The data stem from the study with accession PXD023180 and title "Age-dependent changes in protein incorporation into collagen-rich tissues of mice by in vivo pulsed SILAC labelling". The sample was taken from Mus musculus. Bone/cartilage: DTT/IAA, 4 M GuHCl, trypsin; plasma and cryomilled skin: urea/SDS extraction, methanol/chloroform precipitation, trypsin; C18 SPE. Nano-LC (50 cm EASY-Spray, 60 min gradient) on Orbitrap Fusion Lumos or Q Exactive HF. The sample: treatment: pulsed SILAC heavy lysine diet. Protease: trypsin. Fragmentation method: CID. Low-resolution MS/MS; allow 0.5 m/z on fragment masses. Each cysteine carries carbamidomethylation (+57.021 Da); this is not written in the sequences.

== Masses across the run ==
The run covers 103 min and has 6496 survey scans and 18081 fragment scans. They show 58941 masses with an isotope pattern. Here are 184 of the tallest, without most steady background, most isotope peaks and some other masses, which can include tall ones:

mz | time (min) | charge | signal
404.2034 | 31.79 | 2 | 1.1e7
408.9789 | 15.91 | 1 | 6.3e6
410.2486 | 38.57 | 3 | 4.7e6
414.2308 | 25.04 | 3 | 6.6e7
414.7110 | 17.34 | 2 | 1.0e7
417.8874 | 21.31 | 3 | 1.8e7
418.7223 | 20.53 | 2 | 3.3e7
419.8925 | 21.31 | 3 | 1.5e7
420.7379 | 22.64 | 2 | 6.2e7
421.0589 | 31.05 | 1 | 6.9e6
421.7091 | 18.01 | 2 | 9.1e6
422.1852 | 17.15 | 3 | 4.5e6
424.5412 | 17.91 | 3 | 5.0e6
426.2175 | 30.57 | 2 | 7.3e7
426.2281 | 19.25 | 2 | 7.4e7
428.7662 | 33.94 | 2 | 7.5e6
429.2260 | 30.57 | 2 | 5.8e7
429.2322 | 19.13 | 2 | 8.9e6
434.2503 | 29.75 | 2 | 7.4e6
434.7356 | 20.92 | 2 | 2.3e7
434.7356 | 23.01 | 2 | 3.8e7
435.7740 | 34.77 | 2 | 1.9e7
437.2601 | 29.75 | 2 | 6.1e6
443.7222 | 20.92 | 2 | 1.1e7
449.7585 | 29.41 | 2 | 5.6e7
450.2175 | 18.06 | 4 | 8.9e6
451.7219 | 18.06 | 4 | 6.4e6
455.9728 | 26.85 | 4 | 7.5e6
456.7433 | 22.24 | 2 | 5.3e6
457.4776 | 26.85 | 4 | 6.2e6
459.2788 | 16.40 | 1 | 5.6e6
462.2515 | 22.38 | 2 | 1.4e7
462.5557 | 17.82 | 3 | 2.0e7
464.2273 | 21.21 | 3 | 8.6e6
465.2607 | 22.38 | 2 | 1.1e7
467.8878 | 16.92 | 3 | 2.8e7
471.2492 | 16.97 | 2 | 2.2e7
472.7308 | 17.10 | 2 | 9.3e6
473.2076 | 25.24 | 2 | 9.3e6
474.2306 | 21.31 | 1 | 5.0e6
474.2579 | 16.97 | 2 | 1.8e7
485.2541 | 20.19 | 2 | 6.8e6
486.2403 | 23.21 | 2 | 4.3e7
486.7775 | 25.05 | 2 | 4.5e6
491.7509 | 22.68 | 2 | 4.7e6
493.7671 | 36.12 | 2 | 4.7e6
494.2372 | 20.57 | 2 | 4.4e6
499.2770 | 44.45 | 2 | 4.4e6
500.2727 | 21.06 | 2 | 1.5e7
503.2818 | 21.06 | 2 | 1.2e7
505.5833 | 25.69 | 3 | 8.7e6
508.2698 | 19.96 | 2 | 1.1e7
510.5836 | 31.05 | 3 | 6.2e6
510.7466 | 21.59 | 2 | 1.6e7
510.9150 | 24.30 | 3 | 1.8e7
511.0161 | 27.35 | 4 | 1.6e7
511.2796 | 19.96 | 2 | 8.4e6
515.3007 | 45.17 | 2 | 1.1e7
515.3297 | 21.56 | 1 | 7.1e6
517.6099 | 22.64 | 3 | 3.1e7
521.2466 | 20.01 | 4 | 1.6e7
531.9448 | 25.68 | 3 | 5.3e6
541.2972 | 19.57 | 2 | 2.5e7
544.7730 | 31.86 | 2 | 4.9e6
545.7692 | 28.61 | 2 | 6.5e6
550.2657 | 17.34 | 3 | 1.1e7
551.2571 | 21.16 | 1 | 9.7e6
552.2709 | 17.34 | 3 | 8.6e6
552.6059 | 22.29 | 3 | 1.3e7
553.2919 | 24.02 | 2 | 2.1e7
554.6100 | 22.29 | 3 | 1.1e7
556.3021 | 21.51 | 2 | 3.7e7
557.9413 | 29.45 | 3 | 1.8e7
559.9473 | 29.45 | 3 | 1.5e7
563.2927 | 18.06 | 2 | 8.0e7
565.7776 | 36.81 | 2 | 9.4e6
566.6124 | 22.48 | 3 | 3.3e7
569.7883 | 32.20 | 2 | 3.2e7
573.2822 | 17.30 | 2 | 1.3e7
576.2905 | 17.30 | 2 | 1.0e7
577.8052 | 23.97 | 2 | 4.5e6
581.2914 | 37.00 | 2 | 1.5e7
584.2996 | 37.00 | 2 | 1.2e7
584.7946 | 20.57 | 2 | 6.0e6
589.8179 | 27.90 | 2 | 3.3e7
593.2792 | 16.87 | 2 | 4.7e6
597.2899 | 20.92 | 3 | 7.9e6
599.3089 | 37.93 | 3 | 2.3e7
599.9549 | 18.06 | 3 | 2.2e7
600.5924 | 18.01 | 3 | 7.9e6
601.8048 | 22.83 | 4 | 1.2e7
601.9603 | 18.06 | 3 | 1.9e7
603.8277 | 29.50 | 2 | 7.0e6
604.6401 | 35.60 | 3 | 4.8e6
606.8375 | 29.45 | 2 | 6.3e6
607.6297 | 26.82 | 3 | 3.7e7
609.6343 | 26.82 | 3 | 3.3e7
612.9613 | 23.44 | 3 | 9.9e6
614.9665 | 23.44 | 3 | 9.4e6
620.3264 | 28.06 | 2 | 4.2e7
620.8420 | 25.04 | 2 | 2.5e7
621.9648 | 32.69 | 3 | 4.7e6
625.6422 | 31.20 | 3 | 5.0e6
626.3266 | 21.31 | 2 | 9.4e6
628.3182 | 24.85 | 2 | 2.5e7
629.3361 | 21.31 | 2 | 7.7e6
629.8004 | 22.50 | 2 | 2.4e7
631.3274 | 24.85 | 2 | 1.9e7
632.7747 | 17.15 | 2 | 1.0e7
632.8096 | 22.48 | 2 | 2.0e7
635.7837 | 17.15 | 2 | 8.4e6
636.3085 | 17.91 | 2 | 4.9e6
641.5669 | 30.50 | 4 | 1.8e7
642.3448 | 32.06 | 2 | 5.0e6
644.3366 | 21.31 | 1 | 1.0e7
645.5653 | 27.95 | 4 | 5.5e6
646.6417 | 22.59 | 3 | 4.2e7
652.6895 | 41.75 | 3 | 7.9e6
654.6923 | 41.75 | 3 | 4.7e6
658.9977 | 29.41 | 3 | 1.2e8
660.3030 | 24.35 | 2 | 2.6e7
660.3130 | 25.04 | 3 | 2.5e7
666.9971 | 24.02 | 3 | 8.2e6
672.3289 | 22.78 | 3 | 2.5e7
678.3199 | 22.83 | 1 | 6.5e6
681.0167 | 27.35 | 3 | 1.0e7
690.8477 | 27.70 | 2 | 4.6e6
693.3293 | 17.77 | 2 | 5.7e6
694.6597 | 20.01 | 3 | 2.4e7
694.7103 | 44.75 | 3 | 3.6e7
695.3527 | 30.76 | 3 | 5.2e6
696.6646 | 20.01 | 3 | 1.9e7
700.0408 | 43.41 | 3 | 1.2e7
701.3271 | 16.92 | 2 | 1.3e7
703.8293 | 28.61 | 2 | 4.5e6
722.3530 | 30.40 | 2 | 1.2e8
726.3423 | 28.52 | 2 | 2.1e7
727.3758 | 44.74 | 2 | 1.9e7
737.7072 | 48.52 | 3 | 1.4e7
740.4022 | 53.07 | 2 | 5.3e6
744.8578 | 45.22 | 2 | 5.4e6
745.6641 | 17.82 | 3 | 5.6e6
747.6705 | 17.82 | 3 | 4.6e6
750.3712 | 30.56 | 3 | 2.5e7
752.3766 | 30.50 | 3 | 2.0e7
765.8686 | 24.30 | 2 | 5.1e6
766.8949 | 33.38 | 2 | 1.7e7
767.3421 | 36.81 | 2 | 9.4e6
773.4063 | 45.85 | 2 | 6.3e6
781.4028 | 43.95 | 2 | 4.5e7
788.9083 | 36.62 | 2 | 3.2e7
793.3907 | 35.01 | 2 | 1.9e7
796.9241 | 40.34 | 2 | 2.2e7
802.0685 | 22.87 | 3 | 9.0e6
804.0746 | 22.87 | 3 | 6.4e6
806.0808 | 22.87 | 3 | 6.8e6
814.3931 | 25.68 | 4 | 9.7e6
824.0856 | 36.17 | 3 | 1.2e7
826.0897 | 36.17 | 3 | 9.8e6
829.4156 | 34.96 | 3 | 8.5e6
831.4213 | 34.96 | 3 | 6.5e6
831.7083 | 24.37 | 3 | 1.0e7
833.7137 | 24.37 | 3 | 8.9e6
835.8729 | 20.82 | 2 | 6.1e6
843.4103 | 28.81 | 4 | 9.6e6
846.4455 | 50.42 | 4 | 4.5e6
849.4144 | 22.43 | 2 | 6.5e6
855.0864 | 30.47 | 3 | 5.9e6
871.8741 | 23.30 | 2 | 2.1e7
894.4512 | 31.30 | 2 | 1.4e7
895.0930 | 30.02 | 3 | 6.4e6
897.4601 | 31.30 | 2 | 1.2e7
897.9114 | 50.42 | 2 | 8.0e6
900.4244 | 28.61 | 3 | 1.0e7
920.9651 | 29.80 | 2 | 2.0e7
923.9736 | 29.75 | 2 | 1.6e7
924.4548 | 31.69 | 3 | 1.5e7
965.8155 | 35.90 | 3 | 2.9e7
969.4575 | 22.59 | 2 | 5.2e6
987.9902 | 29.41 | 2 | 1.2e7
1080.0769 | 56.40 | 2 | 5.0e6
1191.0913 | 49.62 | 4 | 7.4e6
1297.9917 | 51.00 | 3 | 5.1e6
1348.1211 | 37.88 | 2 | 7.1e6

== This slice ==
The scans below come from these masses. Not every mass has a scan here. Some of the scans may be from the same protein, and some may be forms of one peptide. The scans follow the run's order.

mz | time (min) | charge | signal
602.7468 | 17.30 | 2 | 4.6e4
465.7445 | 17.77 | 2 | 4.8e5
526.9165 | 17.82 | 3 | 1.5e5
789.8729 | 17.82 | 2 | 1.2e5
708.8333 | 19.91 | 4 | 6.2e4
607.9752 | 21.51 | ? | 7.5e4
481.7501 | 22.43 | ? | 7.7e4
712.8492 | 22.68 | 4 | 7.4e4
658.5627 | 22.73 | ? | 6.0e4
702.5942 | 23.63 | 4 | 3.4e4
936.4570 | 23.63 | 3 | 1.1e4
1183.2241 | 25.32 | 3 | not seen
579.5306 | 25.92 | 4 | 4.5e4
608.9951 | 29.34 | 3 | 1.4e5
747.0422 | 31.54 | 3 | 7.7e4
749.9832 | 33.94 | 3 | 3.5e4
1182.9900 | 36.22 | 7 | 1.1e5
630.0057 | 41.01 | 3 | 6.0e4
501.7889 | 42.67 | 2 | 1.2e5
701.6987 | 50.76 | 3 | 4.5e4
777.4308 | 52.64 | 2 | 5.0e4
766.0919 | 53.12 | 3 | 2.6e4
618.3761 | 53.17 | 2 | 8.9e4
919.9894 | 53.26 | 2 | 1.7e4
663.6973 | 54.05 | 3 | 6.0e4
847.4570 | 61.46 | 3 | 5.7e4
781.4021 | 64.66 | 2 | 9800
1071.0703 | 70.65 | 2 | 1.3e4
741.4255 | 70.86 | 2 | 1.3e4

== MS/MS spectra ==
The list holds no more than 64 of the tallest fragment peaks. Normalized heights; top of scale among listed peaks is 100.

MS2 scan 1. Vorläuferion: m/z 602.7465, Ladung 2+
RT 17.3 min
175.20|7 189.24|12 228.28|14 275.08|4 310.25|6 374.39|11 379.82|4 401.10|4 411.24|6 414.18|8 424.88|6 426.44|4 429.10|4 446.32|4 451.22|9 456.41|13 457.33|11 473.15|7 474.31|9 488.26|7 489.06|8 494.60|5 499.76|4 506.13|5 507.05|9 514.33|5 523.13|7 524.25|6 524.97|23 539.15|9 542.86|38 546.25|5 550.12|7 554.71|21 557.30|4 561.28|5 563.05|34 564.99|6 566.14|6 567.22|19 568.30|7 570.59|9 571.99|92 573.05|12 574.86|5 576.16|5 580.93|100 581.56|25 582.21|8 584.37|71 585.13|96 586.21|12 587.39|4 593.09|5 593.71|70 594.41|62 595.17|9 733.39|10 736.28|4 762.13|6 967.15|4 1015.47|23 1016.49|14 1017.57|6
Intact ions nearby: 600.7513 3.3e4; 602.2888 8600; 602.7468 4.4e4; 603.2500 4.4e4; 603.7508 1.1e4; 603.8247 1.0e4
Annotation: no ion series assigned
Candidates, best first: no confident match

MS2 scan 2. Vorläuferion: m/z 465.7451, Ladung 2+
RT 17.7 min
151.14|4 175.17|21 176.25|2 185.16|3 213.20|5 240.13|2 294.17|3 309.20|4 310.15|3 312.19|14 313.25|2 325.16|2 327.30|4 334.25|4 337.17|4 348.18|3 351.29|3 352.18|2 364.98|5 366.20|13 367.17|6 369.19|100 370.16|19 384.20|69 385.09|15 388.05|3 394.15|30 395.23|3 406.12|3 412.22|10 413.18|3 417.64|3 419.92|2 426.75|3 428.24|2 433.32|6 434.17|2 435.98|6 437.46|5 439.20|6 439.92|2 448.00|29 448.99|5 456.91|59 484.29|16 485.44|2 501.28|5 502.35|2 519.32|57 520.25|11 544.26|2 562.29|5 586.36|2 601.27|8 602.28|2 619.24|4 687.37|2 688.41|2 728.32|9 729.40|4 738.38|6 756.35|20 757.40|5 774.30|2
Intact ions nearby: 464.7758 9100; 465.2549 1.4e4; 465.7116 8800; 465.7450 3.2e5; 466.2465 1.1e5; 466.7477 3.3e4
Annotation: no ion series assigned
Candidates, best first: none found

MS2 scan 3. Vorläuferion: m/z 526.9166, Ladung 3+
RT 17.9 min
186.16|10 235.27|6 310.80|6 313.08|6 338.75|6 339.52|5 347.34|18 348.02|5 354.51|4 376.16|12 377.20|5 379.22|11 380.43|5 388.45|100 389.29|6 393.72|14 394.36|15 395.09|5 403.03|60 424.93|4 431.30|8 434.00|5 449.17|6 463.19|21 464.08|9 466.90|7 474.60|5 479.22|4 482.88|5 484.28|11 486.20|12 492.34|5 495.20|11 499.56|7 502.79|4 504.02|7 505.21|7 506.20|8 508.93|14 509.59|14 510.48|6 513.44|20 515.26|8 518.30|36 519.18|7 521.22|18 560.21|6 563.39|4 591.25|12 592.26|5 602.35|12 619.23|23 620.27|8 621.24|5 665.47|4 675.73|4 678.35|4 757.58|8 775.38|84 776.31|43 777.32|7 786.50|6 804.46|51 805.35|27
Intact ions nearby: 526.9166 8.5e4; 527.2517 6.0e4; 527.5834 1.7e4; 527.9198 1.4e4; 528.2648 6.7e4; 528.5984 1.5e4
Annotation:
y4+: 376.16
y8-H2O++: 379.22
y8++: 388.45
b8-H2O++: 393.72
b8++: 403.03
y5+: 463.19
y5+ M+1: 464.08
b10-NH3++ or b10-H2O++: 486.20
b10++: 495.20
p-H2O+++: 521.22
y6+: 591.25
y6+ M+1: 592.26
b12++: 602.35
b6+: 619.23
b6+ M+1: 620.27
y7+: 678.35
y8+: 775.38
y8+ M+1: 776.31
b8+: 804.46
b8+ M+1: 805.35
Candidates, best first:
- HPQAGQGQPSQSGSGR | 99%
From: Filaggrin family member 2 (Flg2, A0AAA9WWH7)

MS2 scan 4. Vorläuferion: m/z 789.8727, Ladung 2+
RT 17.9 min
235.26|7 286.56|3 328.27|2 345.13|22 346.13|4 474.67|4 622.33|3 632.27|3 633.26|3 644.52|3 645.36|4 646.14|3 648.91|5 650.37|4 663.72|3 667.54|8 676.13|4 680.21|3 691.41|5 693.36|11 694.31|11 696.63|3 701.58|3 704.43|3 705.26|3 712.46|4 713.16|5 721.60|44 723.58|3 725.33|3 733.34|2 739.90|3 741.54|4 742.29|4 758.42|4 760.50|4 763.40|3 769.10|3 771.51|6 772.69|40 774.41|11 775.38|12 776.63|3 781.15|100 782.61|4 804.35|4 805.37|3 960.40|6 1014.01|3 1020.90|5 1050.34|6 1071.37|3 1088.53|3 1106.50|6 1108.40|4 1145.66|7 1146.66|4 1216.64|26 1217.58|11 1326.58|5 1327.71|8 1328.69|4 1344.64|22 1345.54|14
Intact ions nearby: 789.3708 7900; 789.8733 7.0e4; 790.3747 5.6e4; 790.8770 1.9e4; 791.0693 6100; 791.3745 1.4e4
Annotation:
b2+: 235.26
b3-H2O+: 345.13
y15++: 721.60
y8-NH3+: 758.42
y8+: 775.38
p-H2O++: 781.15
b8+: 804.35
y12+: 1145.66
y12+ M+1: 1146.66
y13+: 1216.64
y13+ M+1: 1217.58
y14-H2O+: 1326.58
y14-NH3+: 1327.71
y14-NH3+ M+1: 1328.69
y14+: 1344.64
y14+ M+1: 1345.54
Candidates, best first:
- HPQAGQGQPSQSGSGR | 99%
From: Filaggrin family member 2 (Flg2, A0AAA9WWH7)

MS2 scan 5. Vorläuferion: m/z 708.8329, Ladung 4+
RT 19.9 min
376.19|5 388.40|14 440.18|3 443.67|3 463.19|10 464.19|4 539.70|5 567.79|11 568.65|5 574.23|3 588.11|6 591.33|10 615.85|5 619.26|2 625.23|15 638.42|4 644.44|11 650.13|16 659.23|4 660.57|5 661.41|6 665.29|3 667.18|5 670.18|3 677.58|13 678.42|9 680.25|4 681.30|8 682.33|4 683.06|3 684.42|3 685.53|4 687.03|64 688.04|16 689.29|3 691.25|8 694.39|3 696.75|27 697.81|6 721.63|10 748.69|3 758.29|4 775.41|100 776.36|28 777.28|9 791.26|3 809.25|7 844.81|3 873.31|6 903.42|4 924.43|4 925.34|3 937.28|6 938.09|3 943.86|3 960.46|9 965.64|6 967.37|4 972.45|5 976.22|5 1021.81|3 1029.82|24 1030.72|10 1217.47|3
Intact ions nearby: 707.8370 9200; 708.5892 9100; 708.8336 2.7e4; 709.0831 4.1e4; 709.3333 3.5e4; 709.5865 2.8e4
Compared with scan 3, this peptide measures about 1253.57 Da heavier. The peaks in common include that scan's y4+, y5+, y6+, y8+ and y8++. Moved by the same mass, divided by the ion's charge: that scan's b8++ to 1029.82 (b20++ here).
Annotation:
y4+: 376.19
y8++: 388.40
b4+: 440.18
y5+: 463.19
y5+ M+1: 464.19
y6-NH3+: 574.23
y6+: 591.33
b18+++: 625.23
b7+: 681.30
b7+ M+1: 682.33
b20+++: 687.03
b13++: 696.75
y15++: 721.63
y8+: 775.41
y8+ M+1: 776.36
y9+: 903.42
b9+: 924.43
y10+: 960.46
b19++: 965.64
b20++: 1029.82
Candidates, best first:
- GRPEGPSQDSSRHPQAGQGQPSQSGSGR | 99%
From: Filaggrin family member 2 (Flg2, A0AAA9WWH7)

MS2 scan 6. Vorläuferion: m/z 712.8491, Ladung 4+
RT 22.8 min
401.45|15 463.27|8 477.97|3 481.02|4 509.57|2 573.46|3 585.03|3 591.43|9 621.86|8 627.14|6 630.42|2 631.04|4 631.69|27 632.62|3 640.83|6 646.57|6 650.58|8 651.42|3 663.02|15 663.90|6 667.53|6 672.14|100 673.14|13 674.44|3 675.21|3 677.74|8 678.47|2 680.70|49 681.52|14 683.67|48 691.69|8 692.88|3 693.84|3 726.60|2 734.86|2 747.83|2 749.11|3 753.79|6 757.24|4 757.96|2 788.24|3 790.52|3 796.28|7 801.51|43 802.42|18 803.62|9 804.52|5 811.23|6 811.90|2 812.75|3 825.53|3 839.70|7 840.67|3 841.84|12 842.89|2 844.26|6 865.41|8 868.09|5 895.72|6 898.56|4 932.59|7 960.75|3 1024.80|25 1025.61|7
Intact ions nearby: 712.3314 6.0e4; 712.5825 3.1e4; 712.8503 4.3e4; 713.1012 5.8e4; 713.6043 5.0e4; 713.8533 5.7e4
Annotation:
y8++: 401.45
y5+: 463.27
y6+: 591.43
b20+++: 683.67
y8+: 801.51
y8+ M+1: 802.42
b20++: 1024.80
Candidates, best first:
- GRPQGPSQDSSRQPQAGQGQPLQSGSGR | 90%
From: Filaggrin family member 2 (Flg2, A0AAA9WWH7)

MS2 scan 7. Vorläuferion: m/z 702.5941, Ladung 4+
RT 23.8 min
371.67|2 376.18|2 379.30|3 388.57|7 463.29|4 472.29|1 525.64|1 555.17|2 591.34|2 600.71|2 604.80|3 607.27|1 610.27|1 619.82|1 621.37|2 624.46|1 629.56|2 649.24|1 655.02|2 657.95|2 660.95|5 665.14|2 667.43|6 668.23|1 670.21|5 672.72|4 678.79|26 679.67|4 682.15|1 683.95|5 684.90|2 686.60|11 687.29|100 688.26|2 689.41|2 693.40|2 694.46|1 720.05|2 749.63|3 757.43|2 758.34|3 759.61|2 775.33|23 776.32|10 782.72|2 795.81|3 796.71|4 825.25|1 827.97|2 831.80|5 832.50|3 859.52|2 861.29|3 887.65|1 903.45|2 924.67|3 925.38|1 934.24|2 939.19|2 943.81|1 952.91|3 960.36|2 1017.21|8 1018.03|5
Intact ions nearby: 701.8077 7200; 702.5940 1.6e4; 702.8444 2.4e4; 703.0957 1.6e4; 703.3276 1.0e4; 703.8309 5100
Annotation:
y5+: 463.29
y6+: 591.34
b20+++: 678.79
y8-H2O+: 757.43
y8+: 775.33
y8+ M+1: 776.32
b18++: 924.67
b20++: 1017.21
Candidates, best first:
- GRPQGPSLDSSRQPQAGQGQPSQSGSGR | 99%
From: Filaggrin family member 2 (Flg2, A0AAA9WWH7)

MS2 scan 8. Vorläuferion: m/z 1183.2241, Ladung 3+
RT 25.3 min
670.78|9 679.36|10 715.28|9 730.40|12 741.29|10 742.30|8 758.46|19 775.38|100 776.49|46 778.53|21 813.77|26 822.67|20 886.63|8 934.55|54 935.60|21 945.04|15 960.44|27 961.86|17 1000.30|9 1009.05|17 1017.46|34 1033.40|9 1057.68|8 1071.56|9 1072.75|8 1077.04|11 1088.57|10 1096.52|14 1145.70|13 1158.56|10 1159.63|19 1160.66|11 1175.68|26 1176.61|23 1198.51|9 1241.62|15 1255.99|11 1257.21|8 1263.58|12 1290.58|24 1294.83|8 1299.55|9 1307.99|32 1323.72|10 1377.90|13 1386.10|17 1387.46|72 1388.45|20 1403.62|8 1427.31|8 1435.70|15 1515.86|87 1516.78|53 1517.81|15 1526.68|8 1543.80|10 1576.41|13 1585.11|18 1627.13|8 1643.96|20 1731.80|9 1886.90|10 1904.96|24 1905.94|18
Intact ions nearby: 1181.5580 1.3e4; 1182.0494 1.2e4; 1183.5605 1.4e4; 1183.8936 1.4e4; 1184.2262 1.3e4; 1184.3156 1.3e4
Annotation:
b7+: 679.36
y8-NH3+ or y15++: 758.46
y8+: 775.38
y8+ M+1: 776.49
b8+: 778.53
b16++ or y16++: 822.67
b9+: 934.55
b9+ M+1: 935.60
y10+: 960.44
b20++: 1017.46
y11+: 1088.57
b11+: 1159.63
b11+ M+1: 1160.66
y12+: 1175.68
y12+ M+1: 1176.61
y13+: 1290.58
b25++: 1294.83
y26++: 1307.99
y27++: 1386.10
b27++: 1387.46
y15+: 1515.86
y15+ M+1: 1516.78
b16+ or y16+: 1643.96
b19-H2O+ or y19-H2O+: 1886.90
b19+ or y19+: 1904.96
Candidates, best first:
- GSVHGQLVRPQGPSQDSSSQPQDSQGQPSQSGSGR | 90%
From: Filaggrin family member 2 (Flg2, A0AAA9WWH7)

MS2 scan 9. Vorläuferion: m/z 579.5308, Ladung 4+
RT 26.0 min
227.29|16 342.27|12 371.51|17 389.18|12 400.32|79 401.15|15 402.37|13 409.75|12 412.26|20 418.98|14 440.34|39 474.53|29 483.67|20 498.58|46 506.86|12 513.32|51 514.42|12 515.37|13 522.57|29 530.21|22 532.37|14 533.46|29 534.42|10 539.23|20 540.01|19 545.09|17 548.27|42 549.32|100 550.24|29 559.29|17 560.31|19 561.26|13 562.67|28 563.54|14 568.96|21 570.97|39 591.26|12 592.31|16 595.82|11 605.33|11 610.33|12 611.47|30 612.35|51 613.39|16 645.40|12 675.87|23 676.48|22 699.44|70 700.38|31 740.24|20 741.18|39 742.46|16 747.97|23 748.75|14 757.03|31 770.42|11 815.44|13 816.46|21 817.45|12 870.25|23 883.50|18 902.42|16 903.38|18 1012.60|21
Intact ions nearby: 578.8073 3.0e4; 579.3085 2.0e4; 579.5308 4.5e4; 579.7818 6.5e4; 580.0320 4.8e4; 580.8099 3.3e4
Annotation:
y3+: 400.32
y3+ M+1: 401.15
a4+: 412.26
y7++: 418.98
b4+: 440.34
y4+: 513.32
y4+ M+1: 514.42
y14+++ or y9++: 548.27
a5+: 549.32
b5-H2O+: 559.29
b5-NH3+: 560.31
y10++: 605.33
b11++: 611.47
y5+: 612.35
y5+ M+1: 613.39
b12++: 675.87
y6+: 699.44
y6+ M+1: 700.38
b13++: 740.24
y13++: 757.03
y15++: 870.25
Candidates, best first:
- RSPVHPESSEDEEHSVIPQR | 99%
From: Filaggrin family member 2 (Flg2, A0AAA9WWH7)

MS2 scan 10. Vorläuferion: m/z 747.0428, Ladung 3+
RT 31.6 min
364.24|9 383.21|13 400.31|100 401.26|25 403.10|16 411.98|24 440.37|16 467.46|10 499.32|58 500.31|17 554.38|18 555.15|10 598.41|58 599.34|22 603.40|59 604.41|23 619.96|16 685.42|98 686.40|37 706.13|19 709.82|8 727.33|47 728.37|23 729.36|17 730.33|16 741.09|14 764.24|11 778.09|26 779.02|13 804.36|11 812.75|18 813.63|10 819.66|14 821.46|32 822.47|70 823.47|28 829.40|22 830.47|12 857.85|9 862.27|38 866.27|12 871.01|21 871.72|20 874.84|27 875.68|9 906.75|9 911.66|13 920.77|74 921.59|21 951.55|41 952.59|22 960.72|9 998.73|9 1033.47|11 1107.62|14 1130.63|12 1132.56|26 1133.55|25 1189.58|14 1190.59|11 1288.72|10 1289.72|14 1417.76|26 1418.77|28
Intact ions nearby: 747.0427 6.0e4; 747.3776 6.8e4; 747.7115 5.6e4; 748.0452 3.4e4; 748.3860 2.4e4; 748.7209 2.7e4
Annotation:
y3-NH3+: 383.21
y3+: 400.31
y3+ M+1: 401.26
y7++: 411.98
b4+: 440.37
y4+: 499.32
y4+ M+1: 500.31
y10++: 554.38
y5+: 598.41
y5+ M+1: 599.34
b5+: 603.40
b5+ M+1: 604.41
y6+: 685.42
y6+ M+1: 686.40
y13++: 706.13
p-H2O+++: 741.09
b14++: 778.09
b15++: 821.46
y7+: 822.47
y7+ M+1: 823.47
b7+: 829.40
b7+ M+1: 830.47
b16++: 871.01
b17-H2O++: 911.66
b17++: 920.77
y8+: 951.55
y8+ M+1: 952.59
y18++: 998.73
y10+: 1107.62
b10+: 1132.56
b11+: 1189.58
b11+ M+1: 1190.59
b12+: 1288.72
b13+: 1417.76
b13+ M+1: 1418.77
Candidates, best first:
- RSPVYPESSEGVEHSVVPQR | 99%
From: Filaggrin family member 2 (Flg2, A0AAA9WWH7)

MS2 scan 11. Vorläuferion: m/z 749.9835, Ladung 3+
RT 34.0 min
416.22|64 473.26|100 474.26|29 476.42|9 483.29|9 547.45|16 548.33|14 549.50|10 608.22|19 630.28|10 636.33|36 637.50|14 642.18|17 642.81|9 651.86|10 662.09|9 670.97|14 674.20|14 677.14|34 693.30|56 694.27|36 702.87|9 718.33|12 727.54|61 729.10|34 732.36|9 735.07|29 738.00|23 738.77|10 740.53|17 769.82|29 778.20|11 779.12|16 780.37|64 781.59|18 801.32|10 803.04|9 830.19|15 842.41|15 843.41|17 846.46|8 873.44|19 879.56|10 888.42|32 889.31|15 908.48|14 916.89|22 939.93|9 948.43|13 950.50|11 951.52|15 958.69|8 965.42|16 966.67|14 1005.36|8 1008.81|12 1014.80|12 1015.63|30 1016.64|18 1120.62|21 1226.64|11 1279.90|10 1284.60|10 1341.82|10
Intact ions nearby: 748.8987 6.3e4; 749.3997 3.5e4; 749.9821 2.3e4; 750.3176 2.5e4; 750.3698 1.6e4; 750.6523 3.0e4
Annotation:
y4+: 416.22
y5+: 473.26
y5+ M+1: 474.26
y10++: 483.29
y6+: 636.33
y6+ M+1: 637.50
b11++: 642.18
b12++: 670.97
y7+: 693.30
b13++: 735.07
y8+: 780.37
b8+: 842.41
b16++: 888.42
y9+: 908.48
b17++: 916.89
y10-NH3+: 948.43
y10+ or b18++: 965.42
b9+: 1005.36
Candidates, best first:
- HGSYGPQDYDYGQSGYGPSGR | 99%
From: Filaggrin family member 2 (Flg2, A0AAA9WWH7)

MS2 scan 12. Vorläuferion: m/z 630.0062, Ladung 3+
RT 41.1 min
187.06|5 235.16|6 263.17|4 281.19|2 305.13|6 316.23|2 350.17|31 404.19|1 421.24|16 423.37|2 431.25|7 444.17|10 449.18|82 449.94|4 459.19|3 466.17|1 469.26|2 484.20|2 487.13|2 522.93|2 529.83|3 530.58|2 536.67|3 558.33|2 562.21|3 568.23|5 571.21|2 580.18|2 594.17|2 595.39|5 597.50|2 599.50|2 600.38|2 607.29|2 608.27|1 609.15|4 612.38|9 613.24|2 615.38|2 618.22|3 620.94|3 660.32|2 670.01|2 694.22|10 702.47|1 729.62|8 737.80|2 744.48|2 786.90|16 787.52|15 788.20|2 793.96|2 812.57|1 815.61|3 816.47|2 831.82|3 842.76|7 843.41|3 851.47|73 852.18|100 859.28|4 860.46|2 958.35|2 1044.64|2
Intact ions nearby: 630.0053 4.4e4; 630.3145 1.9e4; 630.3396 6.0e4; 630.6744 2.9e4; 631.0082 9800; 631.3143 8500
Annotation:
b2+: 187.06
b6-H2O+: 612.38
b6-H2O+ M+1: 613.24
y6+: 660.32
y13++: 694.22
y15++: 786.90
y16++: 851.47
Candidates, best first:
- SVEDAQDVSLALTQKGVK | 90%
From: Collagen alpha-3(VI) chain (Col6a3, E9PWQ3)

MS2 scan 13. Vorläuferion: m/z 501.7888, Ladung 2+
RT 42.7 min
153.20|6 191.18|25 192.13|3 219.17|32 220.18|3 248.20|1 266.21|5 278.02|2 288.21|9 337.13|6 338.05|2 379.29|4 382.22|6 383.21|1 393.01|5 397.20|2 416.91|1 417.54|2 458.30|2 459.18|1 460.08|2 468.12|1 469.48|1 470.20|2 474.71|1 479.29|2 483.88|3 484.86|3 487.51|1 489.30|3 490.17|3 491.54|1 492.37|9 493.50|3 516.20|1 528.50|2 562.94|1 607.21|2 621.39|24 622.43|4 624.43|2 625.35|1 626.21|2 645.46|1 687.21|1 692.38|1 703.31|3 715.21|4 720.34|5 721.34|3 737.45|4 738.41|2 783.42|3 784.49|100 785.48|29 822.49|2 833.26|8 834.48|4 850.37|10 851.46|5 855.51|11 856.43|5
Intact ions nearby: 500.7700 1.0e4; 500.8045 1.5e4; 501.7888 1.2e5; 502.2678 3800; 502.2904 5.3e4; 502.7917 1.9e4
Annotation:
y1+: 153.20
a2+: 191.18
b2+: 219.17
y2+: 266.21
y3+: 379.29
b3+: 382.22
b3+ M+1: 383.21
b5-NH3+: 607.21
y5+: 621.39
y5+ M+1: 622.43
b6-NH3+: 720.34
b6-NH3+ M+1: 721.34
b6+: 737.45
b6+ M+1: 738.41
y6+: 784.49
y6+ M+1: 785.48
b7+: 850.37
b7+ M+1: 851.46
y7+: 855.51
y7+ M+1: 856.43
Candidates, best first:
- FAYNQLIK(+6) | 99%
From: Collagen alpha-2(VI) chain (Col6a2, Q02788)

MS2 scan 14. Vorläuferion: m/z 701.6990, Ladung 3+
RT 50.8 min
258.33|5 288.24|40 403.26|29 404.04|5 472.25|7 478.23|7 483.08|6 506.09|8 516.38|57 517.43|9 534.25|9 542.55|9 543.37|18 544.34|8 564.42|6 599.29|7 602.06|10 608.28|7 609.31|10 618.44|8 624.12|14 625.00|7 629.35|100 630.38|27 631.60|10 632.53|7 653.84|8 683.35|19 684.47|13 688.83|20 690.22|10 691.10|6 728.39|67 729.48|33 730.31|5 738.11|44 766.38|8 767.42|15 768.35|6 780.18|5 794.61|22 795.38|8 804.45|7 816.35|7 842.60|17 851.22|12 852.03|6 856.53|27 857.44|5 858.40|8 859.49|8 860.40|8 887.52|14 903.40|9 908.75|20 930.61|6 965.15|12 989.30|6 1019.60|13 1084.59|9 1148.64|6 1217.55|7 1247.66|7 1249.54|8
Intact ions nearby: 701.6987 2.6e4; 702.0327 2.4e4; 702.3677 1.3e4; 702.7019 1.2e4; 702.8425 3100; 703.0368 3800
Annotation:
y2+: 288.24
y3+: 403.26
b8++: 478.23
y4+: 516.38
y4+ M+1: 517.43
b9-NH3++ or b9-H2O++: 534.25
y14+++: 602.06
b10++: 624.12
y5+: 629.35
y5+ M+1: 630.38
y6+: 728.39
y6+ M+1: 729.48
b12++: 738.11
b13++: 794.61
b14++: 851.22
y7+: 856.53
y7+ M+1: 857.44
b15++: 908.75
b16++: 965.15
y8+: 1019.60
b9+: 1084.59
y9+: 1148.64
b10+: 1247.66
Candidates, best first:
- ADLERQNQEYQVLLDIR | 99%
From: Keratin, type I cuticular Ha3-I (Krt33a, Q8K0Y2) (or a close relative)

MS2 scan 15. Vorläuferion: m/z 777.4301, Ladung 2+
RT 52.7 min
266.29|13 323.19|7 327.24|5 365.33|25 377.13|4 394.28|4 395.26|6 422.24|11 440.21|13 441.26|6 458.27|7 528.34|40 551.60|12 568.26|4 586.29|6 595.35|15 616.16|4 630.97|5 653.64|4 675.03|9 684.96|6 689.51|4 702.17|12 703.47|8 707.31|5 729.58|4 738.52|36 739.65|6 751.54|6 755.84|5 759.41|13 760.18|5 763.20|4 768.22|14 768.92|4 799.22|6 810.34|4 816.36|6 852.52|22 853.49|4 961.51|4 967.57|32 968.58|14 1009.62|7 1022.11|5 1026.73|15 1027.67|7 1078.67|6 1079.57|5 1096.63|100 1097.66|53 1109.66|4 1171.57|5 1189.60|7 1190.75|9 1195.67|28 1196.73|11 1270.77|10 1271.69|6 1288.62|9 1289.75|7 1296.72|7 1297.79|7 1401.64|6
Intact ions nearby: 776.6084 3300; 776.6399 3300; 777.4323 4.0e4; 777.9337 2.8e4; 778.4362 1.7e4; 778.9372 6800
Annotation:
y2+: 266.29
y3+: 365.33
b5-H2O+: 440.21
b5+: 458.27
y4+: 528.34
y6+: 738.52
y6+ M+1: 739.65
p-H2O++: 768.22
b8+: 816.36
y7+: 852.52
y7+ M+1: 853.49
y8+: 967.57
y8+ M+1: 968.58
b10-NH3+: 1009.62
y9-H2O+: 1078.67
y9+: 1096.63
y9+ M+1: 1097.66
b11-H2O+: 1171.57
b11+: 1189.60
y10+: 1195.67
y10+ M+1: 1196.73
b12-H2O+: 1270.77
b12+: 1288.62
b12+ M+1: 1289.75
y11+: 1296.72
y11+ M+1: 1297.79
b13+: 1401.64
Candidates, best first:
- IGSTVEDNPLYVLK(+6) | 99%
From: Mast cell carboxypeptidase A (Cpa3, P15089)

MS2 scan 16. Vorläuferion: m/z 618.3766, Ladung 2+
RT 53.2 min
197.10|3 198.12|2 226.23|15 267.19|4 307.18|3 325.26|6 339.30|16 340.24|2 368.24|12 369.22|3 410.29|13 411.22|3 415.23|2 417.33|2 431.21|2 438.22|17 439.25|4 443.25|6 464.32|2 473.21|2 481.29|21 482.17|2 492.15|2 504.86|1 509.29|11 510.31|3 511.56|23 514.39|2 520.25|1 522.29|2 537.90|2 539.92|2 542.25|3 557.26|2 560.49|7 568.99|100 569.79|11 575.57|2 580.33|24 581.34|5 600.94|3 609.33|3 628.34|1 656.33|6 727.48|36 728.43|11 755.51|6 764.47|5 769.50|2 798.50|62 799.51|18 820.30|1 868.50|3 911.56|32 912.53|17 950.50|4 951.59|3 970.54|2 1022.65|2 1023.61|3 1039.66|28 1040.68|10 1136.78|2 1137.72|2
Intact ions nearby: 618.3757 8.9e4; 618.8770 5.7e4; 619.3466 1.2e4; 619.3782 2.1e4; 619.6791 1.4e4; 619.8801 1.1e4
Annotation:
b2+: 197.10
y3+: 267.19
b3-H2O+: 307.18
b3+: 325.26
y4+: 368.24
y4+ M+1: 369.22
a4+: 410.29
b4+: 438.22
b4+ M+1: 439.25
y5+: 481.29
y5+ M+1: 482.17
b5+: 509.29
b5+ M+1: 510.31
y10-H2O++: 511.56
y11++: 568.99
y6+: 580.33
y6+ M+1: 581.34
p-H2O++: 609.33
b6+: 656.33
y7+: 727.48
y7+ M+1: 728.43
b7+: 755.51
y8+: 798.50
y8+ M+1: 799.51
b8+: 868.50
y9+: 911.56
y9+ M+1: 912.53
y10-NH3+: 1022.65
y10+: 1039.66
y10+ M+1: 1040.68
Candidates, best first:
- VPQIAFVITGGK(+6) | 99%
From: Collagen alpha-3(VI) chain (Col6a3, E9PWQ3)

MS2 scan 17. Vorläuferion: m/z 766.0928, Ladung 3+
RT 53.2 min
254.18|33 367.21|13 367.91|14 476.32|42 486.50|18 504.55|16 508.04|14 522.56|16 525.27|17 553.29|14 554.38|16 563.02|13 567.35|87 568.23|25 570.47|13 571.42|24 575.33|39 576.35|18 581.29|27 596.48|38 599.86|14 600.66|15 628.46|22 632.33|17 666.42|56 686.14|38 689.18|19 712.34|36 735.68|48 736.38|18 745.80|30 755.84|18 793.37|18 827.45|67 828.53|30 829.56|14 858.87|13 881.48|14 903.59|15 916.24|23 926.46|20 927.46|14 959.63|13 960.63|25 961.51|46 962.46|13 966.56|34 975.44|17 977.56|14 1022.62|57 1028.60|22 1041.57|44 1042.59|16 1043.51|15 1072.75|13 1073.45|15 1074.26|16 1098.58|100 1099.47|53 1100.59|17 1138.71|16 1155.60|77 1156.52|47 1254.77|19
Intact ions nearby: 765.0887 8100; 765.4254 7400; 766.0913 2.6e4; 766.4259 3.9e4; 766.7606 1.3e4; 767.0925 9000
Annotation:
y2+: 254.18
y3+: 367.21
b4+: 476.32
b9++: 486.50
b11++: 571.42
b5+: 575.33
b5+ M+1: 576.35
y5+: 581.29
b12++: 599.86
b14++: 686.14
y6+: 712.34
b15++: 735.68
y7+: 827.45
y7+ M+1: 828.53
b18++: 916.24
y8+: 926.46
y8+ M+1: 927.46
y19++: 960.63
y9+: 1041.57
b21++ or y21-H2O++: 1072.75
y10+: 1098.58
y10+ M+1: 1099.47
y11+: 1155.60
y11+ M+1: 1156.52
y12+: 1254.77
Candidates, best first:
- K(+6)QNVVPTVVAVGGDVDMDVLTK(+6) | 99%
From: Collagen alpha-2(VI) chain (Col6a2, Q02788)

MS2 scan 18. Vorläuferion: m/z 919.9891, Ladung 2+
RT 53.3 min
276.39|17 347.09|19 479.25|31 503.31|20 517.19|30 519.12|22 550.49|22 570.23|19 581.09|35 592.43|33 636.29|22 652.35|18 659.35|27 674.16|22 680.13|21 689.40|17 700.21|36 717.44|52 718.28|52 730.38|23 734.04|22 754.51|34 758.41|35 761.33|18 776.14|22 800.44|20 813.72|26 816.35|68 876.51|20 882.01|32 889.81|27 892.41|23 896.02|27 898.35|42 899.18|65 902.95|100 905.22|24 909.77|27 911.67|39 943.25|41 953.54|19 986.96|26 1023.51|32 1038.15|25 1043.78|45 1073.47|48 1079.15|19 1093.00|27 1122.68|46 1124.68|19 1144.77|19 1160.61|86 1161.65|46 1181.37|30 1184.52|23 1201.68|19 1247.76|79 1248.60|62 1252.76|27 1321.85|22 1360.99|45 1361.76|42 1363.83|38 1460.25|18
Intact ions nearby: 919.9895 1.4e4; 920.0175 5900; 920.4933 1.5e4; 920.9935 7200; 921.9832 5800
Annotation:
y3+: 347.09
b4+: 479.25
y5+: 517.19
y12++: 581.09
b5+: 592.43
y7+: 717.44
y15++: 730.38
y8+: 816.35
b9-H2O+: 892.41
b10+: 1023.51
y11+: 1073.47
b11+: 1122.68
y12+: 1160.61
y12+ M+1: 1161.65
y13+: 1247.76
y13+ M+1: 1248.60
y14+: 1360.99
Candidates, best first:
- (carb)-HAQVISSSGIVSLGIGDR | 75%
From: Collagen alpha-3(VI) chain (Col6a3, E9PWQ3), if the peptide is right

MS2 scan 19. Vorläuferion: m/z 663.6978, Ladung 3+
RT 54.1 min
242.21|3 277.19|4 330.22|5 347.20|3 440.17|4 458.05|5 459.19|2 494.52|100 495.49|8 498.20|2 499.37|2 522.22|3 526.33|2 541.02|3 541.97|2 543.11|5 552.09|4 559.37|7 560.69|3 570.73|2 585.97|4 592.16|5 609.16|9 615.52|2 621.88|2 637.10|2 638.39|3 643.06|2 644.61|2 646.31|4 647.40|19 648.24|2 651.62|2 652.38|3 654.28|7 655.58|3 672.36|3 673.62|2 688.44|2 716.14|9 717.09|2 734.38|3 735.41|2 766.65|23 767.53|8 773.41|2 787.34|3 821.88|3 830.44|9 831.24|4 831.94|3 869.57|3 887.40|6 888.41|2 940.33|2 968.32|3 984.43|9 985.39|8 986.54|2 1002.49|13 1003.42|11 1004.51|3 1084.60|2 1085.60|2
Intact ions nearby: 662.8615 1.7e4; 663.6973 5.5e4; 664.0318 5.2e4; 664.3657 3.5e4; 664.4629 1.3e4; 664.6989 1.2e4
Annotation:
b3+: 330.22
y8++: 494.52
y4+: 522.22
b5+: 559.37
y10++: 609.16
b6+: 672.36
y12++: 716.14
y13++: 766.65
b7+: 773.41
y14++: 830.44
b9-H2O+: 984.43
b9+: 1002.49
b9+ M+1: 1003.42
Candidates, best first:
- TDLQTITNDPRLVFTVR | 99%
From: Collagen alpha-3(VI) chain (Col6a3, E9PWQ3)

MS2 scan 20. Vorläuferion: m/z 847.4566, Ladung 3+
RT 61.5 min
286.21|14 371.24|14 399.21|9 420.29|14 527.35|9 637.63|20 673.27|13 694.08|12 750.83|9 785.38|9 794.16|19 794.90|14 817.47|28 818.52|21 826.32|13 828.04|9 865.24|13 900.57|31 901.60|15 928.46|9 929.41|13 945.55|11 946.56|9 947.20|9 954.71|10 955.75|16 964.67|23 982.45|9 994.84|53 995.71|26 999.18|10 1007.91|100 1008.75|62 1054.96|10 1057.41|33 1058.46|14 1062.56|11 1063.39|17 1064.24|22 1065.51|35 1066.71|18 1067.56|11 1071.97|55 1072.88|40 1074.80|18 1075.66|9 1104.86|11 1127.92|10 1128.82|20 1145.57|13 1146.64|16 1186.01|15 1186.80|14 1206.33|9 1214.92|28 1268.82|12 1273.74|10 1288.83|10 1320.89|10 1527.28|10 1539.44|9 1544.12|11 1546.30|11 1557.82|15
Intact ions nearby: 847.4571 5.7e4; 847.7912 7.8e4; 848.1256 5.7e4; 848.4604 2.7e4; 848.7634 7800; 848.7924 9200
Annotation:
b3+: 286.21
a4+: 371.24
b4+: 399.21
y4+: 420.29
b5+: 527.35
y13++: 637.63
y7+: 673.27
y14++: 694.08
y15++: 750.83
y16++: 794.16
y9+: 817.47
y10-NH3+: 928.46
y10+: 945.55
y20++: 1007.91
y11-NH3+: 1057.41
y11-NH3+ M+1: 1058.46
y21++: 1071.97
b22++: 1104.86
y12+: 1145.57
y23++: 1186.01
y13+: 1273.74
Candidates, best first:
- IGDLQSQIVSLLKAEQGSGPVSGEK | 99%
From: Collagen alpha-3(VI) chain (Col6a3, E9PWQ3)

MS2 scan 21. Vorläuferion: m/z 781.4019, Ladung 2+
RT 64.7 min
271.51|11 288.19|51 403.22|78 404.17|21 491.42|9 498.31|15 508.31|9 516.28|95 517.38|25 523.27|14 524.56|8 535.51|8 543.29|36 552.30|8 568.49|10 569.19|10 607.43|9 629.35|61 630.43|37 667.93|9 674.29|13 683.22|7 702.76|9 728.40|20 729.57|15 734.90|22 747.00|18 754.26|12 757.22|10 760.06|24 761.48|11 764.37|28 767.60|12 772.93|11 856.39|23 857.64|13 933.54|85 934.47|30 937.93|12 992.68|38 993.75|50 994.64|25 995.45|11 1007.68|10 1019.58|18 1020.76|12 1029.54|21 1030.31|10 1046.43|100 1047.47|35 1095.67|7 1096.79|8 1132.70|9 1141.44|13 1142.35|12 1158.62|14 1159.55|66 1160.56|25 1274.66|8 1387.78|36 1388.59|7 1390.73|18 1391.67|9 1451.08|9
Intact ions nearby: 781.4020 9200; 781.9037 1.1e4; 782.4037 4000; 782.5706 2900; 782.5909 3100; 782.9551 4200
Compared with scan 14, this peptide measures about 541.29 Da lighter. Shared peaks include scan 14's y2+, y3+, y4+, y5+, y6+, y7+ and y8+. Shifted by that mass: that scan's b9+ to 543.29 (b4+ here).
Annotation:
y2+: 288.19
y3+: 403.22
y3+ M+1: 404.17
y4-H2O+: 498.31
y4+: 516.28
y4+ M+1: 517.38
b4+: 543.29
y5+: 629.35
y6+: 728.40
y7+: 856.39
b7+: 933.54
b7+ M+1: 934.47
y8+: 1019.58
y8+ M+1: 1020.76
b8-NH3+: 1029.54
b8+: 1046.43
b8+ M+1: 1047.47
b9+: 1159.55
b9+ M+1: 1160.56
b10+: 1274.66
b11+: 1387.78
b11+ M+1: 1388.59
y11+: 1390.73
y11+ M+1: 1391.67
Candidates, best first:
- (carb)-QNQEYQVLLDIR | 90%
From: Keratin, type I cuticular Ha3-I (Krt33a, Q8K0Y2) (or a close relative)

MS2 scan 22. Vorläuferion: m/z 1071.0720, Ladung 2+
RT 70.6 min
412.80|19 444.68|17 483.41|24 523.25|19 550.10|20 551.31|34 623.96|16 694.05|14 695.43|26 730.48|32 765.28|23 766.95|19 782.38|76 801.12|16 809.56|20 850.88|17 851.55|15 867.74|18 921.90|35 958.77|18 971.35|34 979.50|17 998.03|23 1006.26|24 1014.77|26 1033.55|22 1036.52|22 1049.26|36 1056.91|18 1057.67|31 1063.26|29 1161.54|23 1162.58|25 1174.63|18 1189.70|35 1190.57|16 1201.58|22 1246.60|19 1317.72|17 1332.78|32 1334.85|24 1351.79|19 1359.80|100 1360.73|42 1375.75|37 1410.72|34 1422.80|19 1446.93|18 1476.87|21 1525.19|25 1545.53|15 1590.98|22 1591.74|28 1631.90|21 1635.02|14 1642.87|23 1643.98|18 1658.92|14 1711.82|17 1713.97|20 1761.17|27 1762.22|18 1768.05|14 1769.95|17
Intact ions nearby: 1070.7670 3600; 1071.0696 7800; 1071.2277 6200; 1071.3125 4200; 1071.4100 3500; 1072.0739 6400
Annotation:
y7-NH3+: 695.43
b8-NH3+: 765.28
b8+: 782.38
y8+: 809.56
y10+: 979.50
b21++ or y21-H2O++: 998.03
b12+: 1162.58
b14+: 1332.78
y14+: 1359.80
y14+ M+1: 1360.73
Candidates, best first:
- QGPKGEQGPP(ox)GIP(ox)GPQGLPGIK | 20%
- QGPKGEQGP(ox)PGIP(ox)GPQGLPGIK | 15%
These differ only in where the modification sits.
From: Collagen alpha-2(IX) chain (Col9a2, Q07643), if the peptide is right

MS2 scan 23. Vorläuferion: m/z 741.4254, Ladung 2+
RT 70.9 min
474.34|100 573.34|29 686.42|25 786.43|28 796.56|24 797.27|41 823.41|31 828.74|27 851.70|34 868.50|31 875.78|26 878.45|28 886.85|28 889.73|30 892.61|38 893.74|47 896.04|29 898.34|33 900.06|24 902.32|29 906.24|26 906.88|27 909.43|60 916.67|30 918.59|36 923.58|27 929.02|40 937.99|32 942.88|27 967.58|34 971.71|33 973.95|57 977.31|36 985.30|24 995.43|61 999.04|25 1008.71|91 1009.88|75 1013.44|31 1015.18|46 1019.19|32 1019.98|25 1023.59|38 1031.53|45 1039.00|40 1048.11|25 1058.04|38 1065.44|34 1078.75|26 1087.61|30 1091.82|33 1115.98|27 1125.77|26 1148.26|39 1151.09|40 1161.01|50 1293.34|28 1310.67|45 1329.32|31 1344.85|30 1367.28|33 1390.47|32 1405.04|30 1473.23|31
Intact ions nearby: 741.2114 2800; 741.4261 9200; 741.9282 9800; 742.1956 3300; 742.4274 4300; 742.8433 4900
Annotation:
y4+: 474.34
y5+: 573.34
y6+: 686.42
b8+: 796.56
b9+: 909.43
b10+: 1008.71
b10+ M+1: 1009.88
b11+: 1065.44
y13+: 1310.67
Candidates, best first:
- (carb)-QAGAQALILVGLER | 35%
From: Collagen alpha-3(VI) chain (Col6a3, E9PWQ3), if the peptide is right

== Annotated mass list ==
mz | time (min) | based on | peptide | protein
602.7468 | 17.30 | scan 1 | no label | -
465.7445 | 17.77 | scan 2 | no label | -
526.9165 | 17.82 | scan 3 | HPQAGQGQPSQSGSGR | Flg2
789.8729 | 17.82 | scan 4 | HPQAGQGQPSQSGSGR | Flg2
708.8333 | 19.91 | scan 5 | GRPEGPSQDSSRHPQAGQGQPSQSGSGR | Flg2
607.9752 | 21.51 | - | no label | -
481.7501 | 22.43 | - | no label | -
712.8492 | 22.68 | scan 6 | GRPQGPSQDSSRQPQAGQGQPLQSGSGR | Flg2
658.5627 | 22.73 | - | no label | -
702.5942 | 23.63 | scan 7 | GRPQGPSLDSSRQPQAGQGQPSQSGSGR | Flg2
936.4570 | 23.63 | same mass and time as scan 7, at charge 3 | GRPQGPSLDSSRQPQAGQGQPSQSGSGR | Flg2
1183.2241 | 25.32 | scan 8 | GSVHGQLVRPQGPSQDSSSQPQDSQGQPSQSGSGR | Flg2
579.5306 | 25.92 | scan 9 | RSPVHPESSEDEEHSVIPQR | Flg2
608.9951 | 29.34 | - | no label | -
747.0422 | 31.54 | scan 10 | RSPVYPESSEGVEHSVVPQR | Flg2
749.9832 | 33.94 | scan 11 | HGSYGPQDYDYGQSGYGPSGR | Flg2
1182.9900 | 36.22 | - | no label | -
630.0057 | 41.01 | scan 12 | SVEDAQDVSLALTQKGVK | Col6a3
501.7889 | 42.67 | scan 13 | FAYNQLIK(+6) | Col6a2
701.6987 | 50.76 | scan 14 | ADLERQNQEYQVLLDIR | Krt33a (or a close relative)
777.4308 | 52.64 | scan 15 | IGSTVEDNPLYVLK(+6) | Cpa3
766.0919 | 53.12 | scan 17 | K(+6)QNVVPTVVAVGGDVDMDVLTK(+6) | Col6a2
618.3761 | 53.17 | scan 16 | VPQIAFVITGGK(+6) | Col6a3
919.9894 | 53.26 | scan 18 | (carb)-HAQVISSSGIVSLGIGDR (uncertain) | Col6a3, if the peptide is right
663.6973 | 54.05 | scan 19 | TDLQTITNDPRLVFTVR | Col6a3
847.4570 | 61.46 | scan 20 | IGDLQSQIVSLLKAEQGSGPVSGEK | Col6a3
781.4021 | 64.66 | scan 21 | (carb)-QNQEYQVLLDIR | Krt33a (or a close relative)
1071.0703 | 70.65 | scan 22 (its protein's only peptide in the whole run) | QGPKGEQGPP(ox)GIP(ox)GPQGLPGIK (only a guess) | Col9a2, if the peptide is right (rests on one peptide)
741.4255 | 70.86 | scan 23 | (carb)-QAGAQALILVGLER (only a guess) | Col6a3, if the peptide is right

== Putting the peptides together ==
- Scans 3, 4, 5, 6, 7, 8, 9, 10 and 11: 8 peptides of Filaggrin family member 2 (Flg2, A0AAA9WWH7). These scans cover residues 4660-4687, 4925-4944, 5235-5254, 5280-5307, 5516-5543, 5665-5699 and 6425-6445 of its 6708 residues.
- Scans 12, 16, 19 and 20: 4 peptides of Collagen alpha-3(VI) chain (Col6a3, E9PWQ3). These scans cover residues 1001-1025, 1578-1594 and 1740-1769 of its 3284 residues. Scans 18 and 23 may belong here too.
- Scans 13 and 17: 2 peptides of Collagen alpha-2(VI) chain (Col6a2, Q02788). These scans cover residues 724-731 and 981-1002 of its 1034 residues.
- Scans 14 and 21: 2 peptides of Keratin, type I cuticular Ha3-I (Krt33a, Q8K0Y2). These scans cover residues 330-346 of its 404 residues.